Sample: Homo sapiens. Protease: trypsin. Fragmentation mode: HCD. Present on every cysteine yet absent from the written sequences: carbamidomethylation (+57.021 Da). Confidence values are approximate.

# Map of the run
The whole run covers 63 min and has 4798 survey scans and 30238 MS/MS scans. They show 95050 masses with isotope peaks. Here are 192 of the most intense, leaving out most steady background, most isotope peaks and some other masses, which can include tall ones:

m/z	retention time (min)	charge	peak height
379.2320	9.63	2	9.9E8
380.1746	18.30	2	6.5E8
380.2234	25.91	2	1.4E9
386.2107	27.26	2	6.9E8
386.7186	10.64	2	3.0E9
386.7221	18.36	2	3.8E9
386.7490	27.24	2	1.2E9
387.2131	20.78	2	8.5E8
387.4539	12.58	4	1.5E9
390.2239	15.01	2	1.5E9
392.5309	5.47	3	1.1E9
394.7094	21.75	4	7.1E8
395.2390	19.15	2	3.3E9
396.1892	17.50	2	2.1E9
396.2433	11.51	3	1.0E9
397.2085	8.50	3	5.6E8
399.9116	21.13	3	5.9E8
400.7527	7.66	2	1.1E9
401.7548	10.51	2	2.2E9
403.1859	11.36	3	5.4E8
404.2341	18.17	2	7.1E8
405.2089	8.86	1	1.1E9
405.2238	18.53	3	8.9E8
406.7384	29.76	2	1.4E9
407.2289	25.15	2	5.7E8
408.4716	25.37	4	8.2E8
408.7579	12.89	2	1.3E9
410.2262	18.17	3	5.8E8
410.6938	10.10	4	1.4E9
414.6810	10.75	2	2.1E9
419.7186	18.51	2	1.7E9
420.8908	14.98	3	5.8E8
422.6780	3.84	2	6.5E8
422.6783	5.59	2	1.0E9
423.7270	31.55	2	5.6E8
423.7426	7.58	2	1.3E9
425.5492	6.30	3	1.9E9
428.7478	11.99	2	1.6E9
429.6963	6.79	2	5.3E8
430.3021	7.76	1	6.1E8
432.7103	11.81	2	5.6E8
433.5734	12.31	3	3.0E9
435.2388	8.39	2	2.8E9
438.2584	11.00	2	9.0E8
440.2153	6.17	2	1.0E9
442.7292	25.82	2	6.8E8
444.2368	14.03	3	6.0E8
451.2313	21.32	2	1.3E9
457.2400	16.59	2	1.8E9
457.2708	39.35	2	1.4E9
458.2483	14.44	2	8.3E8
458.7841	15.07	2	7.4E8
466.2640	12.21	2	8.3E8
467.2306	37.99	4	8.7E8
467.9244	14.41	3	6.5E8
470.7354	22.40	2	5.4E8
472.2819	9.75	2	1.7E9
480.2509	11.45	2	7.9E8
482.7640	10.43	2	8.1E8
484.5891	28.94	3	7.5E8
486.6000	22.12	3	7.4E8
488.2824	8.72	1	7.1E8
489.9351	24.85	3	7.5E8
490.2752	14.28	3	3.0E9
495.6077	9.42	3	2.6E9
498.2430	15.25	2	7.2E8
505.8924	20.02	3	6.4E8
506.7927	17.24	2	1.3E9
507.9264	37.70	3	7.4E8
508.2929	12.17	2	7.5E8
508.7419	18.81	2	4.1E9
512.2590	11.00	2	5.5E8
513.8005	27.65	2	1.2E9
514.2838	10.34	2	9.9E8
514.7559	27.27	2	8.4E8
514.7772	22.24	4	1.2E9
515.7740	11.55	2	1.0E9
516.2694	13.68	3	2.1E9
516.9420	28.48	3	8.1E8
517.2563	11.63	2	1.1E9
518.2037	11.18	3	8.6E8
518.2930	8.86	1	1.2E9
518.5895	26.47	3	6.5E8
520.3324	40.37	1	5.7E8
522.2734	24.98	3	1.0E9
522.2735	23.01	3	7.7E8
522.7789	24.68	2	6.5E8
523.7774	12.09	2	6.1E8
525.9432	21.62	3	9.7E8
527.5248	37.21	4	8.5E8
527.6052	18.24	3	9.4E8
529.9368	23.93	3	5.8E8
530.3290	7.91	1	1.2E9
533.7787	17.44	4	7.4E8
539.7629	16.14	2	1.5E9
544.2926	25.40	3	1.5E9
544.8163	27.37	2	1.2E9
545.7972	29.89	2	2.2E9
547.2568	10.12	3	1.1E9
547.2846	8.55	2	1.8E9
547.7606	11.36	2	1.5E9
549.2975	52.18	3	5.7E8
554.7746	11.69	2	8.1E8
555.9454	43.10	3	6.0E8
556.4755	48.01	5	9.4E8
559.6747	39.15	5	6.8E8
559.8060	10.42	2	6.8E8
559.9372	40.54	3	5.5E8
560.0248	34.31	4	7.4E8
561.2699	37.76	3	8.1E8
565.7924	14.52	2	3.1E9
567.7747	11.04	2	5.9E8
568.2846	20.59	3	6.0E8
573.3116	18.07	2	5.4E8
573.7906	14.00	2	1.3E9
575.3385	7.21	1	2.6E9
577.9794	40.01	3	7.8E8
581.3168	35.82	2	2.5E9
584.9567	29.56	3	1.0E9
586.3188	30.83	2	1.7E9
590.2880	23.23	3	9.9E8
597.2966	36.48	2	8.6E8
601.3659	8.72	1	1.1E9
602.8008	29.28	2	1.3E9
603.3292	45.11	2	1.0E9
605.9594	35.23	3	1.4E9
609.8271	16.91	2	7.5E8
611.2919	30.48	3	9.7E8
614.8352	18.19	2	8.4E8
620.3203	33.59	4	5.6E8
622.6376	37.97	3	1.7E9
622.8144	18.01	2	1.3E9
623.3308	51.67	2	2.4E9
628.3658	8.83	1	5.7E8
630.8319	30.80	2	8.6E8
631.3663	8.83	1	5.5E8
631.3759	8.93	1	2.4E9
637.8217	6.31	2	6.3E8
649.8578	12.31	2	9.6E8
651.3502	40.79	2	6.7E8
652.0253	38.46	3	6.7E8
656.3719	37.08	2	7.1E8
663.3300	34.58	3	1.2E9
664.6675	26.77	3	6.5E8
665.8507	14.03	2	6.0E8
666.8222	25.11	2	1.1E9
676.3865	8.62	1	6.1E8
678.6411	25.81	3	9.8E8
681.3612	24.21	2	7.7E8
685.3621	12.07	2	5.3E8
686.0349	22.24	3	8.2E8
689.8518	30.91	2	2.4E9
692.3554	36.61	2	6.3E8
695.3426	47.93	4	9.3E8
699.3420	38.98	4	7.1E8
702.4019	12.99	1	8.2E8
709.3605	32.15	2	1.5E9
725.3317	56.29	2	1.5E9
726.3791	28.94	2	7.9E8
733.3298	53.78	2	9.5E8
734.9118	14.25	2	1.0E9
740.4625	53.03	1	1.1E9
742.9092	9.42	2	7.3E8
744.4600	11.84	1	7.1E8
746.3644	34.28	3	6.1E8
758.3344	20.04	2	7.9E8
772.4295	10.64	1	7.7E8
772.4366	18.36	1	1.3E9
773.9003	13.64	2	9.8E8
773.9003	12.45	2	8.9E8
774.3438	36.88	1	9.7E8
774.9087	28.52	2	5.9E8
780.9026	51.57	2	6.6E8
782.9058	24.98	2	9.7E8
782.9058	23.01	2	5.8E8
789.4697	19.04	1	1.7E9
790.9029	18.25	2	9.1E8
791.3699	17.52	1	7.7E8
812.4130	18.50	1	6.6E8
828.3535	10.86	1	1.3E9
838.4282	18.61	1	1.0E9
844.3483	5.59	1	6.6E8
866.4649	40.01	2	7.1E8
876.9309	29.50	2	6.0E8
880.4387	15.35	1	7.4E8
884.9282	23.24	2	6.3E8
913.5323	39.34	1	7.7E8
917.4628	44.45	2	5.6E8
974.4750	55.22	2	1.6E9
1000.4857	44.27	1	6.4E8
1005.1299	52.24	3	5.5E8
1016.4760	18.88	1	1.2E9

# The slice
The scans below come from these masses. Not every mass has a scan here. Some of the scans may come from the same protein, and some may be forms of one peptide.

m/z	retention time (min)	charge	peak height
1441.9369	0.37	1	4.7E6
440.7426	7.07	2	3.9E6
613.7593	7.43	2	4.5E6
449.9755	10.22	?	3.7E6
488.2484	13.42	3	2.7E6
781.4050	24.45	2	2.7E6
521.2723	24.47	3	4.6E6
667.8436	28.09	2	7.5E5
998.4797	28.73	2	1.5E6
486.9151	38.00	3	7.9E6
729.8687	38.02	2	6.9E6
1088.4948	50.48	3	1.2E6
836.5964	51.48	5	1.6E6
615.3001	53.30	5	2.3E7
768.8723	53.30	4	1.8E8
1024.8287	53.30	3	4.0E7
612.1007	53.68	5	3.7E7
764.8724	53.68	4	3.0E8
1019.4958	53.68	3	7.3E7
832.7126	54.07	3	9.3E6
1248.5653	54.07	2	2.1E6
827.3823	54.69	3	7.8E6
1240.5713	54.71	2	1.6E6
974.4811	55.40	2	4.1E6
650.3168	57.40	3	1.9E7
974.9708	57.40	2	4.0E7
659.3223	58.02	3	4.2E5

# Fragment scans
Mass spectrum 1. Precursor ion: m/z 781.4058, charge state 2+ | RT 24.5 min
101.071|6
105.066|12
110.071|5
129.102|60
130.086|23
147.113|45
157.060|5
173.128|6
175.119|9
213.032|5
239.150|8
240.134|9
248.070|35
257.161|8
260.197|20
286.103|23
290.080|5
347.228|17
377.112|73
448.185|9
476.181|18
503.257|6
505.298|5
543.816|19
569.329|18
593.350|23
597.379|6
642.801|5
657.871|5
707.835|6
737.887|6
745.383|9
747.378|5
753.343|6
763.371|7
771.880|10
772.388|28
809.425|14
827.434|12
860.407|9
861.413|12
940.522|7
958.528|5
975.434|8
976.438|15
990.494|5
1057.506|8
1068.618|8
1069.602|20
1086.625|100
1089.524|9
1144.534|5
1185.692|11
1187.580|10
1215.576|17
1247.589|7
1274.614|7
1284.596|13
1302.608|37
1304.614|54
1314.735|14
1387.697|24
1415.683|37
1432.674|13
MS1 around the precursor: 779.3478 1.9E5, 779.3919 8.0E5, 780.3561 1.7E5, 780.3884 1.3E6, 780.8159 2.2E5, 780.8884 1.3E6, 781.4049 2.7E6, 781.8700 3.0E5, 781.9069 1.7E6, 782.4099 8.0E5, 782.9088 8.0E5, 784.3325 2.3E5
Top hit: SCEVPTRLNSASLK
Probability correct: 99%
Protein: Complement decay-accelerating factor (CD55, P08174)
Fragment assignments:
mz,ion
147.113,y1
260.197,y2
347.228,y3
505.298,y5
1086.625,y10
543.816,y10^2+
1185.692,y11
593.350,y11^2+
1314.735,y12
657.871,y12^2+
737.887,y13^2+
248.070,b2
377.112,b3
476.181,b4
1057.506,b9
1144.534,b10
1215.576,b11
1302.608,b12
1415.683,b13
129.102,y1-H2O
130.086,y1-NH3
1068.618,y10-H2O
1069.602,y10-NH3
1284.596,b12-H2O
642.801,b12-H2O^2+
448.185,a4
1187.580,a11
1274.614,a12
1387.697,a13
290.080,internal-CE

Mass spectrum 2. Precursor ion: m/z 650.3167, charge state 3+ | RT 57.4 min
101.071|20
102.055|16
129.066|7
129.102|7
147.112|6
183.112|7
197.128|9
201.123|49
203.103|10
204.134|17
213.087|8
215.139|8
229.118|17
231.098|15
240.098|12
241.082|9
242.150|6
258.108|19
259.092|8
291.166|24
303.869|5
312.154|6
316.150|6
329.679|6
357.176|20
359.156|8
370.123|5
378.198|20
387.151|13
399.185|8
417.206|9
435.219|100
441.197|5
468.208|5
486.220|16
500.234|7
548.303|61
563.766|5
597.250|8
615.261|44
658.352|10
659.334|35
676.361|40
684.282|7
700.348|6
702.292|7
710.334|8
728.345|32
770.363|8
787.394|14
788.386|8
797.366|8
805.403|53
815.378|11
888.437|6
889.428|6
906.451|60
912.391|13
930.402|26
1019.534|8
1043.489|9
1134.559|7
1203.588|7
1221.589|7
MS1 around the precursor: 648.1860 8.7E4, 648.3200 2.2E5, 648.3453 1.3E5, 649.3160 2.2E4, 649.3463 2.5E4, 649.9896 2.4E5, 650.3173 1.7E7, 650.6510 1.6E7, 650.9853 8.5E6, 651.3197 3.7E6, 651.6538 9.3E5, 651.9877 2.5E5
Top hit: N(deam)LQEEISDLTEQLGSSGK
Probability correct: 99%
Protein: Myosin-7 (MYH7, P12883)
Fragment assignments:
mz,ion
147.112,y1
204.134,y2
291.166,y3
378.198,y4
435.219,y5
548.303,y6
676.361,y7
805.403,y8
906.451,y9
1019.534,y10
1134.559,y11
1221.589,y12
229.118,b2
357.176,b3
486.220,b4
615.261,b5
728.345,b6
815.378,b7
930.402,b8
1043.489,b9
129.102,y1-H2O
417.206,y5-H2O
658.352,y7-H2O
659.334,y7-NH3
329.679,y7-H2O^2+
787.394,y8-H2O
888.437,y9-H2O
889.428,y9-NH3
1203.588,y12-H2O
468.208,b4-H2O
597.250,b5-H2O
710.334,b6-H2O
797.366,b7-H2O
912.391,b8-H2O
201.123,a2
700.348,a6
197.128,internal-LT-H2O
203.103,internal-TE-CO
213.087,internal-TE-H2O
215.139,internal-LT
231.098,internal-TE
240.098,internal-QE-H2O
241.082,internal-EE-H2O
242.150,internal-LQ
258.108,internal-QE
259.092,internal-EE
316.150,internal-ISD
359.156,internal-TEQ
387.151,internal-QEE
500.234,internal-LQEE
101.071,Q immonium
102.055,E immonium

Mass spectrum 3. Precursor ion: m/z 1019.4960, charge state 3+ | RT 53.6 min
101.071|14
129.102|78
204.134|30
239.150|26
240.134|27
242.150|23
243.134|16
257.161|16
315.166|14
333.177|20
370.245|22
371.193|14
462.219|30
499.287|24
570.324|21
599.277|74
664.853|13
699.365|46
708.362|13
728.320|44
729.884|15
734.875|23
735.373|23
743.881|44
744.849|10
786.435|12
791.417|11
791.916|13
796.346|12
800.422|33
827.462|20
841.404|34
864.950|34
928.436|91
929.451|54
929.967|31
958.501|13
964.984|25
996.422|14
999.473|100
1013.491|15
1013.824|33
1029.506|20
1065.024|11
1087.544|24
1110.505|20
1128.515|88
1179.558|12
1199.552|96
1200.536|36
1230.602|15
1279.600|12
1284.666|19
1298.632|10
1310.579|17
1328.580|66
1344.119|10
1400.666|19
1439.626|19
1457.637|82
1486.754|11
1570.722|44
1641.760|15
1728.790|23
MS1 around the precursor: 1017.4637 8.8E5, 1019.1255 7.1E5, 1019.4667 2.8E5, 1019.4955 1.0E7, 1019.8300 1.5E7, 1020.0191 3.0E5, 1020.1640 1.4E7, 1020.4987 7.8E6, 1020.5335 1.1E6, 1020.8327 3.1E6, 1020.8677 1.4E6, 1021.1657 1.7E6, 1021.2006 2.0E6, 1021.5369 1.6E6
Top hit: KQLEAEKMELQSALEEAEASLEHEEGK
Probability correct: 99%
Protein: Myosin-7 (MYH7, P12883)
Fragment assignments:
mz,ion
204.134,y2
333.177,y3
462.219,y4
599.277,y5
728.320,y6
841.404,y7
928.436,y8
999.473,y9
1128.515,y10
1199.552,y11
1457.637,y13
1570.722,y14
1641.760,y15
1728.790,y16
1179.558,y21^2+
1279.600,y23^2+
1344.119,y24^2+
1400.666,y25^2+
257.161,b2
370.245,b3
499.287,b4
570.324,b5
699.365,b6
827.462,b7
958.501,b8
1087.544,b9
664.853,b11^2+
708.362,b12^2+
1486.754,b13
743.881,b13^2+
800.422,b14^2+
864.950,b15^2+
964.984,b17^2+
1029.506,b18^2+
1065.024,b19^2+
129.102,y1-H2O
315.166,y3-H2O
1110.505,y10-H2O
1310.579,y12-H2O
1439.626,y13-H2O
239.150,b2-H2O
240.134,b2-NH3
734.875,b13-H2O^2+
735.373,b13-NH3^2+
791.417,b14-H2O^2+
791.916,b14-NH3^2+
1013.491,p-H2O^3+
1013.824,p-NH3^3+
242.150,internal-QL
243.134,internal-LE
371.193,internal-QLE
101.071,Q immonium

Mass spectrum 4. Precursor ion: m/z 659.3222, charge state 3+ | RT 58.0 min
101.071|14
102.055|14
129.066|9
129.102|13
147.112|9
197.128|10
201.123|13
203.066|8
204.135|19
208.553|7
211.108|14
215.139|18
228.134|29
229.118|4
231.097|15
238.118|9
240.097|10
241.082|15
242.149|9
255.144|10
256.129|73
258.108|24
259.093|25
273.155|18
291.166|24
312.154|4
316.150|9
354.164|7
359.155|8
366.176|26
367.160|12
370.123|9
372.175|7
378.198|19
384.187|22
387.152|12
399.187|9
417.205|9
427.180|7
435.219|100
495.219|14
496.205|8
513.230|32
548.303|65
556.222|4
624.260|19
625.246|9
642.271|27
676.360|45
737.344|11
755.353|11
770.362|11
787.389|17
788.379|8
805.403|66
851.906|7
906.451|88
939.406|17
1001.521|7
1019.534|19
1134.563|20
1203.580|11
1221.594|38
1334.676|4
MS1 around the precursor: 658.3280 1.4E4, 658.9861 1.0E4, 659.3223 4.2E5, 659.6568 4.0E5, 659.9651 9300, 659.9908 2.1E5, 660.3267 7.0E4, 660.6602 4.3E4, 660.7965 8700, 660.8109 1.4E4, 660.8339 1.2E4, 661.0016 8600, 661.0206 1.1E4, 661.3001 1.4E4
Top hit: (fo)-NLQEEISDLTEQLGSSGK
Probability correct: 35%
Protein: Myosin-7 (MYH7, P12883), if the peptide is right
Fragment assignments:
mz,ion
147.112,y1
204.135,y2
291.166,y3
378.198,y4
435.219,y5
548.303,y6
676.360,y7
805.403,y8
906.451,y9
1019.534,y10
1134.563,y11
1221.594,y12
1334.676,y13
256.129,b2
384.187,b3
513.230,b4
642.271,b5
755.353,b6
129.102,y1-H2O
273.155,y3-H2O
417.205,y5-H2O
787.389,y8-H2O
788.379,y8-NH3
1001.521,y10-H2O
1203.580,y12-H2O
851.906,y16-H2O^2+
238.118,b2-H2O
366.176,b3-H2O
367.160,b3-NH3
495.219,b4-H2O
496.205,b4-NH3
624.260,b5-H2O
625.246,b5-NH3
737.344,b6-H2O
939.406,b8-H2O
228.134,a2
197.128,internal-LT-H2O
201.123,internal-IS
203.066,internal-SD
215.139,internal-LT
229.118,internal-DL
231.097,internal-TE
240.097,internal-QE-H2O
241.082,internal-EE-H2O
242.149,internal-LQ
258.108,internal-QE
259.093,internal-EE
316.150,internal-ISD
354.164,internal-EEI-H2O
359.155,internal-TEQ
372.175,internal-EEI
387.152,internal-QEE
101.071,Q immonium
102.055,E immonium

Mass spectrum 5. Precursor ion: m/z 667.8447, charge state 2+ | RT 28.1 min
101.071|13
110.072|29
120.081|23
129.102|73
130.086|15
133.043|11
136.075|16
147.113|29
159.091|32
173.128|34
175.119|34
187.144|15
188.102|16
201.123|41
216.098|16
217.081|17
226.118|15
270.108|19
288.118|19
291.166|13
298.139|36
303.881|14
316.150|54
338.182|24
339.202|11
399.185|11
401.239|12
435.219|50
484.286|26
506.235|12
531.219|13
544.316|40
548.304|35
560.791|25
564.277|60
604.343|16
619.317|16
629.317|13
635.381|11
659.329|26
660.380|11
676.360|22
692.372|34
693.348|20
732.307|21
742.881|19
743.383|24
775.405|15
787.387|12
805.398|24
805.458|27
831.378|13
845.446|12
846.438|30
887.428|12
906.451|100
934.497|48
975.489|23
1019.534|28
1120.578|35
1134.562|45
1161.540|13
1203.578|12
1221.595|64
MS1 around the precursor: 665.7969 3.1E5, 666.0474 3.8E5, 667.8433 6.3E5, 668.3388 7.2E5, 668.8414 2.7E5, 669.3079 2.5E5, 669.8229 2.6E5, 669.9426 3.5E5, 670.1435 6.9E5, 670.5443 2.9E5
Compared with scan 2, this peptide measures about 614.25 Da lighter. The peaks in common include that scan's y5, y6, y7, y8, y9, y10, y11 and y12. Shifted by that mass: that scan's b7 to 201.123 (b2 here), b8 to 316.150 (b3 here).
Top hit: ISDLTEQLGSSGK
Probability correct: 99%
Protein: Myosin-7 (MYH7, P12883)
Fragment assignments:
mz,ion
147.113,y1
291.166,y3
435.219,y5
548.304,y6
676.360,y7
805.398,y8
906.451,y9
1019.534,y10
1134.562,y11
1221.595,y12
201.123,b2
316.150,b3
659.329,b6
787.387,b7
129.102,y1-H2O
130.086,y1-NH3
1203.578,y12-H2O
298.139,b3-H2O
173.128,a2
101.071,Q immonium

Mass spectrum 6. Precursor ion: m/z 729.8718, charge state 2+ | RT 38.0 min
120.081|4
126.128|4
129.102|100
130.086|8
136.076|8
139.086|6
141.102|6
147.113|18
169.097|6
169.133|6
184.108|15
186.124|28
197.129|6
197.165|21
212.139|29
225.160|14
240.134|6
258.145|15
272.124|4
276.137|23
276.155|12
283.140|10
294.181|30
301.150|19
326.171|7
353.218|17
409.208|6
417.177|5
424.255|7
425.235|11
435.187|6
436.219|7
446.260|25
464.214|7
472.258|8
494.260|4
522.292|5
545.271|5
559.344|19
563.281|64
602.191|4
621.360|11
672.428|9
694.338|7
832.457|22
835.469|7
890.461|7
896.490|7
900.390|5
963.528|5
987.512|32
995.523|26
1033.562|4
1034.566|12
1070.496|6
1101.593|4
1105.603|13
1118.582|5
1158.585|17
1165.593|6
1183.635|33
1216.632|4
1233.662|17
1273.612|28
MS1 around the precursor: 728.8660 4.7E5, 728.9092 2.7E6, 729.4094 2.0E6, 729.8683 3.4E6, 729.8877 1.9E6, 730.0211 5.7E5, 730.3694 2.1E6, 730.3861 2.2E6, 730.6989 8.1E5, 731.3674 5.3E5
Top hit: GKDYYCILGIEK
Probability correct: 99%
Protein: DnaJ homolog subfamily B member 4 (DNAJB4, Q9UDY4)
Fragment assignments:
mz,ion
147.113,y1
276.155,y2
446.260,y4
559.344,y5
672.428,y6
832.457,y7
995.523,y8
1158.585,y9
1273.612,y10
186.124,b2
301.150,b3
464.214,b4
900.390,b7
1070.496,b9
129.102,y1-H2O
130.086,y1-NH3
258.145,y2-H2O
169.097,b2-NH3
283.140,b3-H2O
436.219,a4
602.191,internal-DYYC
136.076,Y immonium

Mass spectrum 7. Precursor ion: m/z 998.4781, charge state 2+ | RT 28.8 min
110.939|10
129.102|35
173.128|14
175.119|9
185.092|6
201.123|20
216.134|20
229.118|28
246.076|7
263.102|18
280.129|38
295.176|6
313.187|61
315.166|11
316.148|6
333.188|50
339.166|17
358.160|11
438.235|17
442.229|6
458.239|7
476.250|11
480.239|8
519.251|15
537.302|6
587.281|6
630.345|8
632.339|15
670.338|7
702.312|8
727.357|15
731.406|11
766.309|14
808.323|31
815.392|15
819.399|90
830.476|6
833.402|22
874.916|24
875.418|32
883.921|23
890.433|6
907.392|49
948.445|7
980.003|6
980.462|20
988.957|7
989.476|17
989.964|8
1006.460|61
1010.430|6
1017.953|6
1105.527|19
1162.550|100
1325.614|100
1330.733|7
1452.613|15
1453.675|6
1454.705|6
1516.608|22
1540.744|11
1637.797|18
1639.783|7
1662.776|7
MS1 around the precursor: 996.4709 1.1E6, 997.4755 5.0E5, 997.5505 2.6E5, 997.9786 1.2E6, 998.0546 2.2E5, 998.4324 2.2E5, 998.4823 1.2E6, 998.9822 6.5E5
Top hit: VEEPSKYGVVVCEADTGR via the M+1 peak
Probability correct: 99%
Protein: Mannose-1-phosphate guanylyltransferase catalytic subunit beta (GMPPB, Q9Y5P6)
Fragment assignments:
mz,ion
175.119,y1
333.188,y3
519.251,y5
808.323,y7
907.392,y8
1006.460,y9
1105.527,y10
1162.550,y11
1325.614,y12
727.357,y13^2+
1540.744,y14
1637.797,y15
819.399,y15^2+
883.921,y16^2+
948.445,y17^2+
229.118,b2
358.160,b3
670.338,b6
833.402,b7
890.433,b8
1662.776,b15
874.916,y16-H2O^2+
815.392,b7-H2O
201.123,a2
185.092,internal-PS
216.134,internal-SK
295.176,internal-PSK-H2O
313.187,internal-PSK
442.229,internal-EPSK
476.250,internal-PSKY
632.339,internal-PSKYGV
875.418,y16-H2O^2+ isotope

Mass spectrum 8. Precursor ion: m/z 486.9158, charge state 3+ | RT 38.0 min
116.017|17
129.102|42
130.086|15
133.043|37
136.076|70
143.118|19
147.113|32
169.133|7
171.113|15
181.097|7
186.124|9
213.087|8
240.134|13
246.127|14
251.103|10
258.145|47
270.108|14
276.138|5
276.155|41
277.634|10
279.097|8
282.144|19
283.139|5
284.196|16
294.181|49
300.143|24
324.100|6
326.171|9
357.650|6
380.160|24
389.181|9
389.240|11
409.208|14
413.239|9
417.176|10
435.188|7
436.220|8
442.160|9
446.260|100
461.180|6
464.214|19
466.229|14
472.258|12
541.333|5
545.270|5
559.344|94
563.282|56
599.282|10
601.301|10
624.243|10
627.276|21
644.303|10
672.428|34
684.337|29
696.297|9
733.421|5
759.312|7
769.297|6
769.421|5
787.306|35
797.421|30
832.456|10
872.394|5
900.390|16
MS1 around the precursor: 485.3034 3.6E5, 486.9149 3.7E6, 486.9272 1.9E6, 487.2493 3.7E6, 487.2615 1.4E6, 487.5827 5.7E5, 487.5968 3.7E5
The same neutral mass as scan 6, in a different charge state and at about the same time. The peaks in common include scan 6's b4, b7, y1, y2, y4, y5, y6 and y7.
Top hit: GKDYYCILGIEK
Probability correct: 99%
Protein: DnaJ homolog subfamily B member 4 (DNAJB4, Q9UDY4)
Fragment assignments:
mz,ion
147.113,y1
276.155,y2
389.240,y3
446.260,y4
559.344,y5
672.428,y6
832.456,y7
186.124,b2
464.214,b4
627.276,b5
787.306,b6
900.390,b7
129.102,y1-H2O
130.086,y1-NH3
258.145,y2-H2O
541.333,y5-H2O
283.139,b3-H2O
769.297,b6-H2O
436.220,a4
599.282,a5
759.312,a6
872.394,a7
143.118,internal-LG-CO
171.113,internal-LG
251.103,internal-DY-CO
279.097,internal-DY
284.196,internal-ILG
324.100,internal-YC
413.239,internal-LGIE
442.160,internal-DYY
133.043,C(cam) immonium
136.076,Y immonium

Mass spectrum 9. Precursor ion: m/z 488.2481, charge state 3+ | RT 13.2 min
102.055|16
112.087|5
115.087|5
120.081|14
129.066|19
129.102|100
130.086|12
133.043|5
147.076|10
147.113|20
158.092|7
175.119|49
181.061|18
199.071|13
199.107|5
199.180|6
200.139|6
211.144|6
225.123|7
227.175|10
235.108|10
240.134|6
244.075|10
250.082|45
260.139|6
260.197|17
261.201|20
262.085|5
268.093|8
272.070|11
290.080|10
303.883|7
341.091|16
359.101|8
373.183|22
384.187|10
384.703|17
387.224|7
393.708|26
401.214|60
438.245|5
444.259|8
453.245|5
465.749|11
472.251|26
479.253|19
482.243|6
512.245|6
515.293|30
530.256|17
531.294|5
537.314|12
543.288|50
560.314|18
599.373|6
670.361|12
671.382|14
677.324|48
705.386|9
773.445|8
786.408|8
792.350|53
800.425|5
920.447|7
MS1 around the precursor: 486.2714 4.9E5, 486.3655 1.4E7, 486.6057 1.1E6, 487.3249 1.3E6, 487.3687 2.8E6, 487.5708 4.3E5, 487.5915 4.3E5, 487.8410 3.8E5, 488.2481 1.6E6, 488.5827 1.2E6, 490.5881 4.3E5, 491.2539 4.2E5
Top hit: RSEVAKDFEPER
Probability correct: 99%
Protein: Mitochondrial proton/calcium exchanger protein (LETM1, O95202)
Fragment assignments:
mz,ion
175.119,y1
401.214,y3
530.256,y4
677.324,y5
792.350,y6
920.447,y7
373.183,b3
472.251,b4
543.288,b5
671.382,b6
786.408,b7
393.708,b7^2+
158.092,y1-NH3
384.187,y3-NH3
512.245,y4-H2O
384.703,b7-H2O^2+
444.259,a4
515.293,a5
482.243,p-H2O^3+
200.139,internal-AK
102.055,E immonium
112.087,R-NH3 immonium
120.081,F immonium

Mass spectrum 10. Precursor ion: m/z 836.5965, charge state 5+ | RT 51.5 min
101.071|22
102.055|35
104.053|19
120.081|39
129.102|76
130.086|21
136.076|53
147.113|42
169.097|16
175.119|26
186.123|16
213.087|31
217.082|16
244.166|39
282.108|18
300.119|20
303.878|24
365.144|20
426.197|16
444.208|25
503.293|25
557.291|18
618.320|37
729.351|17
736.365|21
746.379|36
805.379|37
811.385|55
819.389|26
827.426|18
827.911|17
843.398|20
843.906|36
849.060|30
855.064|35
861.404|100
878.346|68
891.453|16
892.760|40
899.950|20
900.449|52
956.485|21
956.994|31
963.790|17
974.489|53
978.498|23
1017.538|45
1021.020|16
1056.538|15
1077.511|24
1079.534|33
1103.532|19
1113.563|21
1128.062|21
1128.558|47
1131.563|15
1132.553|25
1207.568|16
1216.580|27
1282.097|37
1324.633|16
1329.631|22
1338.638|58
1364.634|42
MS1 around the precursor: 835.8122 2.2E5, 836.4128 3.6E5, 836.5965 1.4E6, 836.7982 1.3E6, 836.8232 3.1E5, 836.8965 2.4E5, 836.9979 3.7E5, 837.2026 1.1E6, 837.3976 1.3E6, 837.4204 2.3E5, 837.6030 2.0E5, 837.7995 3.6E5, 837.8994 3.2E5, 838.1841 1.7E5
Top hit: EQGLRDIASTPHELYRN(deam)DYATMLPDSTEIDQDTINR
Probability correct: 20%
Could also be: EQ(deam)GLRDIASTPHELYRNDYATMLPDSTEIDQDTINR 10%; EQGLR(cit)DIASTPHELYRNDYATMLPDSTEIDQDTINR 5%
Protein: Collagen alpha-2(VI) chain (COL6A2, P12110), if the peptide is right
Fragment assignments for the first candidate:
mz,ion
175.119,y1
503.293,y4
618.320,y5
746.379,y6
861.404,y7
974.489,y8
1103.532,y9
1216.580,b21^2+
811.385,b21^3+
1282.097,b22^2+
855.064,b22^3+
1338.638,b23^2+
892.760,b23^3+
729.351,y6-NH3
843.398,y7-H2O
956.485,y8-H2O
1364.634,y23-NH3^2+
1207.568,b21-H2O^2+
1329.631,b23-H2O^2+
102.055,a1
213.087,internal-PD
217.082,internal-DT
282.108,internal-PDS-H2O
300.119,internal-PDS
444.208,internal-DTIN
101.071,Q immonium
104.053,M immonium
136.076,Y immonium

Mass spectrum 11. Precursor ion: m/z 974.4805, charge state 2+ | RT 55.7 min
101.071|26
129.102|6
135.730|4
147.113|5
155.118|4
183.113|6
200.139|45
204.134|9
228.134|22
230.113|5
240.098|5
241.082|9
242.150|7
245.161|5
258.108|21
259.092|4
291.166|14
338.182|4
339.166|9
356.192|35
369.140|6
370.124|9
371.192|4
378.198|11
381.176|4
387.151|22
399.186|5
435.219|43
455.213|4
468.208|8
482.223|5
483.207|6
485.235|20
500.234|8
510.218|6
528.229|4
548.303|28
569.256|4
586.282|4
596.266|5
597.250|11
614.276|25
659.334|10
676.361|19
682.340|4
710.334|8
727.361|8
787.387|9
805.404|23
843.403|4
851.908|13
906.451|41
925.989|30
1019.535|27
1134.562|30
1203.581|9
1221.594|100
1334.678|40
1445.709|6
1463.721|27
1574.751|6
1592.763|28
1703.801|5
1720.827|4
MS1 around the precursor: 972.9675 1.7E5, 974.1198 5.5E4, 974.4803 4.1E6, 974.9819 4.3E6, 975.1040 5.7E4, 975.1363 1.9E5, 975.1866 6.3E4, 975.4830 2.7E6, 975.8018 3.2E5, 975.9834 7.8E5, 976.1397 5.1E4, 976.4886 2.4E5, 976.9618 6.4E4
Relative to scan 2, the neutral mass is about 0.98 Da lighter. The peaks in common include scan 2's y5, y6, y7, y8, y9, y10, y11 and y12. Shifted by that mass: scan 2's b2 to 228.134, b3 to 356.192, b4 to 485.235, b5 to 614.276, b6 to 727.361.
Top hit: NLQEEISDLTEQLGSSGK
Probability correct: 99%
Protein: Myosin-7 (MYH7, P12883)
Fragment assignments:
mz,ion
147.113,y1
204.134,y2
291.166,y3
378.198,y4
435.219,y5
548.303,y6
676.361,y7
805.404,y8
906.451,y9
1019.535,y10
1134.562,y11
1221.594,y12
1334.678,y13
1463.721,y14
1592.763,y15
1720.827,y16
228.134,b2
356.192,b3
485.235,b4
614.276,b5
727.361,b6
129.102,y1-H2O
659.334,y7-NH3
787.387,y8-H2O
1203.581,y12-H2O
1445.709,y14-H2O
1574.751,y15-H2O
1703.801,y16-NH3
851.908,y16-H2O^2+
338.182,b3-H2O
339.166,b3-NH3
468.208,b4-NH3
596.266,b5-H2O
597.250,b5-NH3
710.334,b6-NH3
200.139,a2
586.282,a5
230.113,internal-QE-CO
240.098,internal-QE-H2O
241.082,internal-EE-H2O
242.150,internal-LQ
258.108,internal-QE
259.092,internal-EE
369.140,internal-QEE-H2O
371.192,internal-LQE
387.151,internal-QEE
500.234,internal-LQEE
101.071,Q immonium

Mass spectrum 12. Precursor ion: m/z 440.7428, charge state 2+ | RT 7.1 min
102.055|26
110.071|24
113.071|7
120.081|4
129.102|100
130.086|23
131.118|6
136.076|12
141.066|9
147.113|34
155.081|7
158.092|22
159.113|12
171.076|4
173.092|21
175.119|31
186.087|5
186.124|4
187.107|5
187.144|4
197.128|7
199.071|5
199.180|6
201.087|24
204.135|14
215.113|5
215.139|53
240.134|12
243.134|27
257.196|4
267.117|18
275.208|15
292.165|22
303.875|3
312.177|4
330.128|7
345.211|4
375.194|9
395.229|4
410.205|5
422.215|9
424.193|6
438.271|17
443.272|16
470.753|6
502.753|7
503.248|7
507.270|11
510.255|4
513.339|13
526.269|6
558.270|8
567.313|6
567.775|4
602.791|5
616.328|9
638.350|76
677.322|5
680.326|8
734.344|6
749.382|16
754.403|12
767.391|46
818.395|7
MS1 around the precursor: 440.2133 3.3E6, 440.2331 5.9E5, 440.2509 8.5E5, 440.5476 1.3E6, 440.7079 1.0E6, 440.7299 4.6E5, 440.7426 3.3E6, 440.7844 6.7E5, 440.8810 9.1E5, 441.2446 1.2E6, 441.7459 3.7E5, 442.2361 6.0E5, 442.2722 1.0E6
Top hit: LEAEYKK
Probability correct: 99%
Protein: SEC23-interacting protein (SEC23IP, Q9Y6Y8)
Fragment assignments:
mz,ion
147.113,y1
275.208,y2
438.271,y3
567.313,y4
638.350,y5
767.391,y6
243.134,b2
129.102,y1-H2O
130.086,y1-NH3
257.196,y2-H2O
749.382,y6-H2O
375.194,y6-H2O^2+
215.139,a2
330.128,internal-EAE
102.055,E immonium
136.076,Y immonium

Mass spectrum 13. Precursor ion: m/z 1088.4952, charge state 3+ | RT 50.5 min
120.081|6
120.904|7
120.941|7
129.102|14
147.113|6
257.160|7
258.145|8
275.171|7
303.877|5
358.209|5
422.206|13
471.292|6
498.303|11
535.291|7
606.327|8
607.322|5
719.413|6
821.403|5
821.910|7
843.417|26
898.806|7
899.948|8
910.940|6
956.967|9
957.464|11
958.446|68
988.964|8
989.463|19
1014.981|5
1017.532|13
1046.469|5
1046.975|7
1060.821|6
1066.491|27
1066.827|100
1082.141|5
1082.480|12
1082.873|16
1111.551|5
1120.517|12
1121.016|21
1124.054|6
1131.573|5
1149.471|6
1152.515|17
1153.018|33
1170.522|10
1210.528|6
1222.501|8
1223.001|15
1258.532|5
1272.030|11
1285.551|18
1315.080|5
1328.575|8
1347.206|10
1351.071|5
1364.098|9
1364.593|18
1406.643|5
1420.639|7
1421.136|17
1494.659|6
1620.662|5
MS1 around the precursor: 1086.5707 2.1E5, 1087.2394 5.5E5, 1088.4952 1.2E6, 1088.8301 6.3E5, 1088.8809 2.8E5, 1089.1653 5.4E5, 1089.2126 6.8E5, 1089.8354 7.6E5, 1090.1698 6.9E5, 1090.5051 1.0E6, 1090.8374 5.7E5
Top hit: IRLDETDDPDDYGDRESGCSFVLALM(ox)QK via the M+2 peak
Probability correct: 90%
Protein: Calpain-1 catalytic subunit (CAPN1, P07384)
Fragment assignments:
mz,ion
147.113,y1
275.171,y2
422.206,y3
535.291,y4
606.327,y5
719.413,y6
821.403,y14^2+
988.964,y17^2+
1046.469,y18^2+
1152.515,y20^2+
498.303,b4
843.417,b7
958.446,b8
1170.522,b10
1285.551,b11
1620.662,b14
1222.501,b21^2+
1272.030,b22^2+
1328.575,b23^2+
1364.098,b24^2+
1420.639,b25^2+
129.102,y1-H2O
257.160,y2-H2O
258.145,y2-NH3
358.209,y3-CH4SO
471.292,y4-CH4SO
956.967,y17-CH4SO^2+
1120.517,y20-CH4SO^2+
1258.532,y22-H2O^2+
1066.491,p-CH4SO^3+
1082.141,p-NH3^3+
120.081,F immonium
821.910,y14^2+ isotope
957.464,y17-CH4SO^2+ isotope
989.463,y17^2+ isotope
1046.975,y18^2+ isotope
1066.827,p-CH4SO^3+ isotope
1082.480,p-NH3^3+ isotope
1121.016,y20-CH4SO^2+ isotope
1153.018,y20^2+ isotope
1223.001,b21^2+ isotope
1364.593,b24^2+ isotope
1421.136,b25^2+ isotope

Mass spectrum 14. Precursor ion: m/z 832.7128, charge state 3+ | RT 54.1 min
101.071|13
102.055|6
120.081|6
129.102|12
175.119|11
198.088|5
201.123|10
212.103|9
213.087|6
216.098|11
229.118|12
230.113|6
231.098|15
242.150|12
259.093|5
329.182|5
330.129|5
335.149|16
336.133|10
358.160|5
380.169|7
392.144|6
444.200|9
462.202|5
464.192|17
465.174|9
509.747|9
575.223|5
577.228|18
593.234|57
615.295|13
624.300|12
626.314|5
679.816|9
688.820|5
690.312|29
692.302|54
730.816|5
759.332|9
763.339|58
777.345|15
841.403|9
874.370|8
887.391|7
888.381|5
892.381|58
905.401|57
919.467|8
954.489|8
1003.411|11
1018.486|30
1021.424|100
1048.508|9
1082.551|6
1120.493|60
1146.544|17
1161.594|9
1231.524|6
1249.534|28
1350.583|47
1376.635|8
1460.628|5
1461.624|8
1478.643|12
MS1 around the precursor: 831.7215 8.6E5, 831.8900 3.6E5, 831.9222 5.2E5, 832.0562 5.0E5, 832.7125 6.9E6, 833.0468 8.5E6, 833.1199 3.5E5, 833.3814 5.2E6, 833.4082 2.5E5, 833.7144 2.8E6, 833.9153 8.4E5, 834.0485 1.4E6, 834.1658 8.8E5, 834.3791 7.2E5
Top hit: KM(ox)DADLSQLQTEVEEAVQ(deam)ECR
Probability correct: 99%
Protein: Myosin-7 (MYH7, P12883)
Fragment assignments:
mz,ion
175.119,y1
335.149,y2
464.192,y3
593.234,y4
692.302,y5
763.339,y6
892.381,y7
1021.424,y8
1120.493,y9
1249.534,y10
1350.583,y11
1478.643,y12
462.202,b4
577.228,b5
690.312,b6
777.345,b7
905.401,b8
1018.486,b9
509.747,b9^2+
1146.544,b10
624.300,b11^2+
1376.635,b12
688.820,b12^2+
575.223,y4-H2O
874.370,y7-H2O
1003.411,y8-H2O
1231.524,y10-H2O
1460.628,y12-H2O
1461.624,y12-NH3
730.816,y12-H2O^2+
626.314,b6-CH4SO
759.332,b7-H2O
380.169,b7-H2O^2+
841.403,b8-CH4SO
887.391,b8-H2O
888.381,b8-NH3
954.489,b9-CH4SO
1082.551,b10-CH4SO
615.295,b11-H2O^2+
679.816,b12-H2O^2+
198.088,internal-SQ-H2O
201.123,internal-LS
212.103,internal-QT-H2O
213.087,internal-TE-H2O
216.098,internal-SQ
229.118,internal-DL
230.113,internal-QT
231.098,internal-TE
242.150,internal-QL
259.093,internal-EE
329.182,internal-LSQ
330.129,internal-EEA
358.160,internal-EVE
101.071,Q immonium
102.055,E immonium

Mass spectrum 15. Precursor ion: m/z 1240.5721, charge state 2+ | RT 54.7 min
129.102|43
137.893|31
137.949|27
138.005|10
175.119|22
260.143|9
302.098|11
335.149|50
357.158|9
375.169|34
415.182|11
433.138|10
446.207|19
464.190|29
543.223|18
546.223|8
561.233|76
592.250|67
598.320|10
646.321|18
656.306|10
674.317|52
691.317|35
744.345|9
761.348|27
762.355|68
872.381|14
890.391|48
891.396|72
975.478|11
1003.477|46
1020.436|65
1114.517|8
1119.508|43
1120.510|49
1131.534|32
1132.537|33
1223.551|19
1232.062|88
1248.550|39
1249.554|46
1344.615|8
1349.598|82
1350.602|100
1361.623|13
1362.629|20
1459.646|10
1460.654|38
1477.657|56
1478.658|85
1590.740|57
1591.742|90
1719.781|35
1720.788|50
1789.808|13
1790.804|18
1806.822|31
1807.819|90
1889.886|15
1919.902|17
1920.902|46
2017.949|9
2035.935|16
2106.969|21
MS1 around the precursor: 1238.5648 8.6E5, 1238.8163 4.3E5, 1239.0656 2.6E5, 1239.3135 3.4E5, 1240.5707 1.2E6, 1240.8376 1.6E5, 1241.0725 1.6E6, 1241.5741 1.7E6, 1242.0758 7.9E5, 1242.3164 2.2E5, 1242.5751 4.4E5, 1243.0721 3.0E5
Against scan 14, this peptide measures about 15.99 Da lighter. The peaks in common include scan 14's y1, y2 and y3. Shifted by that mass: scan 14's b4 to 446.207, b5 to 561.233, b6 to 674.317, b7 to 761.348.
Top hit: KMDADLSQ(deam)LQTEVEEAVQECR
Probability correct: 99%
Protein: Myosin-7 (MYH7, P12883)
Fragment assignments:
mz,ion
175.119,y1
335.149,y2
464.190,y3
592.250,y4
691.317,y5
762.355,y6
891.396,y7
1020.436,y8
1119.508,y9
1248.550,y10
1349.598,y11
1477.657,y12
1590.740,y13
1719.781,y14
1806.822,y15
1919.902,y16
260.143,b2
375.169,b3
446.207,b4
561.233,b5
674.317,b6
761.348,b7
890.391,b8
1003.477,b9
1131.534,b10
1361.623,b12
1789.808,b16
744.345,y6-H2O
1459.646,y12-H2O
357.158,b3-H2O
543.223,b5-H2O
656.306,b6-H2O
872.381,b8-H2O
1114.517,b10-NH3
646.321,a6
975.478,a9
1232.062,p-NH3^2+
302.098,internal-DAD
415.182,internal-DADL
433.138,internal-MDAD
1120.510,y9 isotope
1132.537,b10 isotope
1249.554,y10 isotope
1350.602,y11 isotope
1362.629,b12 isotope
1478.658,y12 isotope
1591.742,y13 isotope
1720.788,y14 isotope
1790.804,b16 isotope

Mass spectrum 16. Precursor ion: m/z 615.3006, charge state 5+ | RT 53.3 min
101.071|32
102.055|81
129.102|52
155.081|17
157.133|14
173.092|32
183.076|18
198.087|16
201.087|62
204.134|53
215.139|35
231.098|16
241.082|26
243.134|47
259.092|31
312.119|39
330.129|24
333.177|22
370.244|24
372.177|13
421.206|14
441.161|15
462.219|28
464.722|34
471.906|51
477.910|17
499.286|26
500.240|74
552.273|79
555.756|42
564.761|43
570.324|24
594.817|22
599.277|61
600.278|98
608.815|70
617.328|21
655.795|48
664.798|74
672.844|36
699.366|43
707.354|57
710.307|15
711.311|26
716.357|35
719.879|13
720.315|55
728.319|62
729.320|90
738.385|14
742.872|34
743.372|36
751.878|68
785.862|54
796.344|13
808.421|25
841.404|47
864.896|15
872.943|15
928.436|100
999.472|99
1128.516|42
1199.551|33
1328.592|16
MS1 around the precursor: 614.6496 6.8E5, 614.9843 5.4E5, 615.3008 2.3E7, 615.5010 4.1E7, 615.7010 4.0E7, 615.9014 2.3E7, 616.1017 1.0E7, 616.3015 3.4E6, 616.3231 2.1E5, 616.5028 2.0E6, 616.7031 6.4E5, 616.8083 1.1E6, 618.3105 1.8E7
Compared with scan 3, the neutral mass is about 16.00 Da heavier. Shared peaks include scan 3's y4, y5, y6, y7, y8, y9, y10 and y11. Shifted by that mass, divided by the ion's charge: scan 3's b11^2+ to 672.844, b12^2+ to 716.357, b13^2+ to 751.878, b14^2+ to 808.421, b15^2+ to 872.943.
Top hit: KQLEAEKM(ox)ELQSALEEAEASLEHEEGK
Probability correct: 99%
Protein: Myosin-7 (MYH7, P12883)
Fragment assignments:
mz,ion
204.134,y2
333.177,y3
462.219,y4
599.277,y5
728.319,y6
841.404,y7
421.206,y7^2+
928.436,y8
464.722,y8^2+
999.472,y9
500.240,y9^2+
1128.516,y10
564.761,y10^2+
1199.551,y11
600.278,y11^2+
1328.592,y12
664.798,y12^2+
729.320,y13^2+
785.862,y14^2+
864.896,y16^2+
370.244,b3
499.286,b4
570.324,b5
699.366,b6
552.273,b9^2+
608.815,b10^2+
672.844,b11^2+
716.357,b12^2+
477.910,b12^3+
751.878,b13^2+
808.421,b14^2+
872.943,b15^2+
129.102,y1-H2O
710.307,y6-H2O
555.756,y10-H2O^2+
655.795,y12-H2O^2+
720.315,y13-H2O^2+
707.354,b12-H2O^2+
742.872,b13-H2O^2+
743.372,b13-NH3^2+
173.092,internal-EA-CO
183.076,internal-EA-H2O
201.087,internal-EA
215.139,internal-LE-CO
231.098,internal-EE-CO
241.082,internal-EE-H2O
243.134,internal-LE
259.092,internal-EE
312.119,internal-EAE-H2O
330.129,internal-EAE
372.177,internal-LEE
101.071,Q immonium
102.055,E immonium

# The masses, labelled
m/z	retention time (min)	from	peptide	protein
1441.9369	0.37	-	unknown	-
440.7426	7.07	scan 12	LEAEYKK	SEC23IP
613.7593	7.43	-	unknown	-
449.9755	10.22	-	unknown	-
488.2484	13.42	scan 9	RSEVAKDFEPER	LETM1
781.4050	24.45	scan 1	SCEVPTRLNSASLK	CD55
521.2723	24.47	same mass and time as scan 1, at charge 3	SCEVPTRLNSASLK	CD55
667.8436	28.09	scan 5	ISDLTEQLGSSGK	MYH7
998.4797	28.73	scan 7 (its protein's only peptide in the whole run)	VEEPSKYGVVVCEADTGR via the M+1 peak	GMPPB (rests on one peptide)
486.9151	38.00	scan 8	GKDYYCILGIEK	DNAJB4
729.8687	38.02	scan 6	GKDYYCILGIEK	DNAJB4
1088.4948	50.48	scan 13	IRLDETDDPDDYGDRESGCSFVLALM(ox)QK via the M+2 peak	CAPN1
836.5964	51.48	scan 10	EQGLRDIASTPHELYRN(deam)DYATMLPDSTEIDQDTINR (only a guess)	COL6A2, if the peptide is right
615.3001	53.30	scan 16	KQLEAEKM(ox)ELQSALEEAEASLEHEEGK	MYH7
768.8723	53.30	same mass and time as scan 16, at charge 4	KQLEAEKM(ox)ELQSALEEAEASLEHEEGK	MYH7
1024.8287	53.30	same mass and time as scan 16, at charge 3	KQLEAEKM(ox)ELQSALEEAEASLEHEEGK	MYH7
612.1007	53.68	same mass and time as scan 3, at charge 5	KQLEAEKMELQSALEEAEASLEHEEGK	MYH7
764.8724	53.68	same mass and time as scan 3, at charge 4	KQLEAEKMELQSALEEAEASLEHEEGK	MYH7
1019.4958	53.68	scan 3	KQLEAEKMELQSALEEAEASLEHEEGK	MYH7
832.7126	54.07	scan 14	KM(ox)DADLSQLQTEVEEAVQ(deam)ECR	MYH7
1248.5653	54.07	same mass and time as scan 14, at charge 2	KM(ox)DADLSQLQTEVEEAVQ(deam)ECR	MYH7
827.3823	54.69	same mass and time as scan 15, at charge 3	KMDADLSQ(deam)LQTEVEEAVQECR	MYH7
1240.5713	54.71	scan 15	KMDADLSQ(deam)LQTEVEEAVQECR	MYH7
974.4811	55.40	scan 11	NLQEEISDLTEQLGSSGK	MYH7
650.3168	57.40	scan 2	N(deam)LQEEISDLTEQLGSSGK	MYH7
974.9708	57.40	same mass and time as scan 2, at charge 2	N(deam)LQEEISDLTEQLGSSGK	MYH7
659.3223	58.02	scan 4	(fo)-NLQEEISDLTEQLGSSGK (only a guess)	MYH7, if the peptide is right

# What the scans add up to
- Scans 2, 3, 5, 11, 14, 15 and 16: 4 peptides of Myosin-7 (MYH7, P12883). These scans cover residues 1504-1521, 1531-1557 and 1729-1749 of its 1935 residues. Scan 4 may belong here too.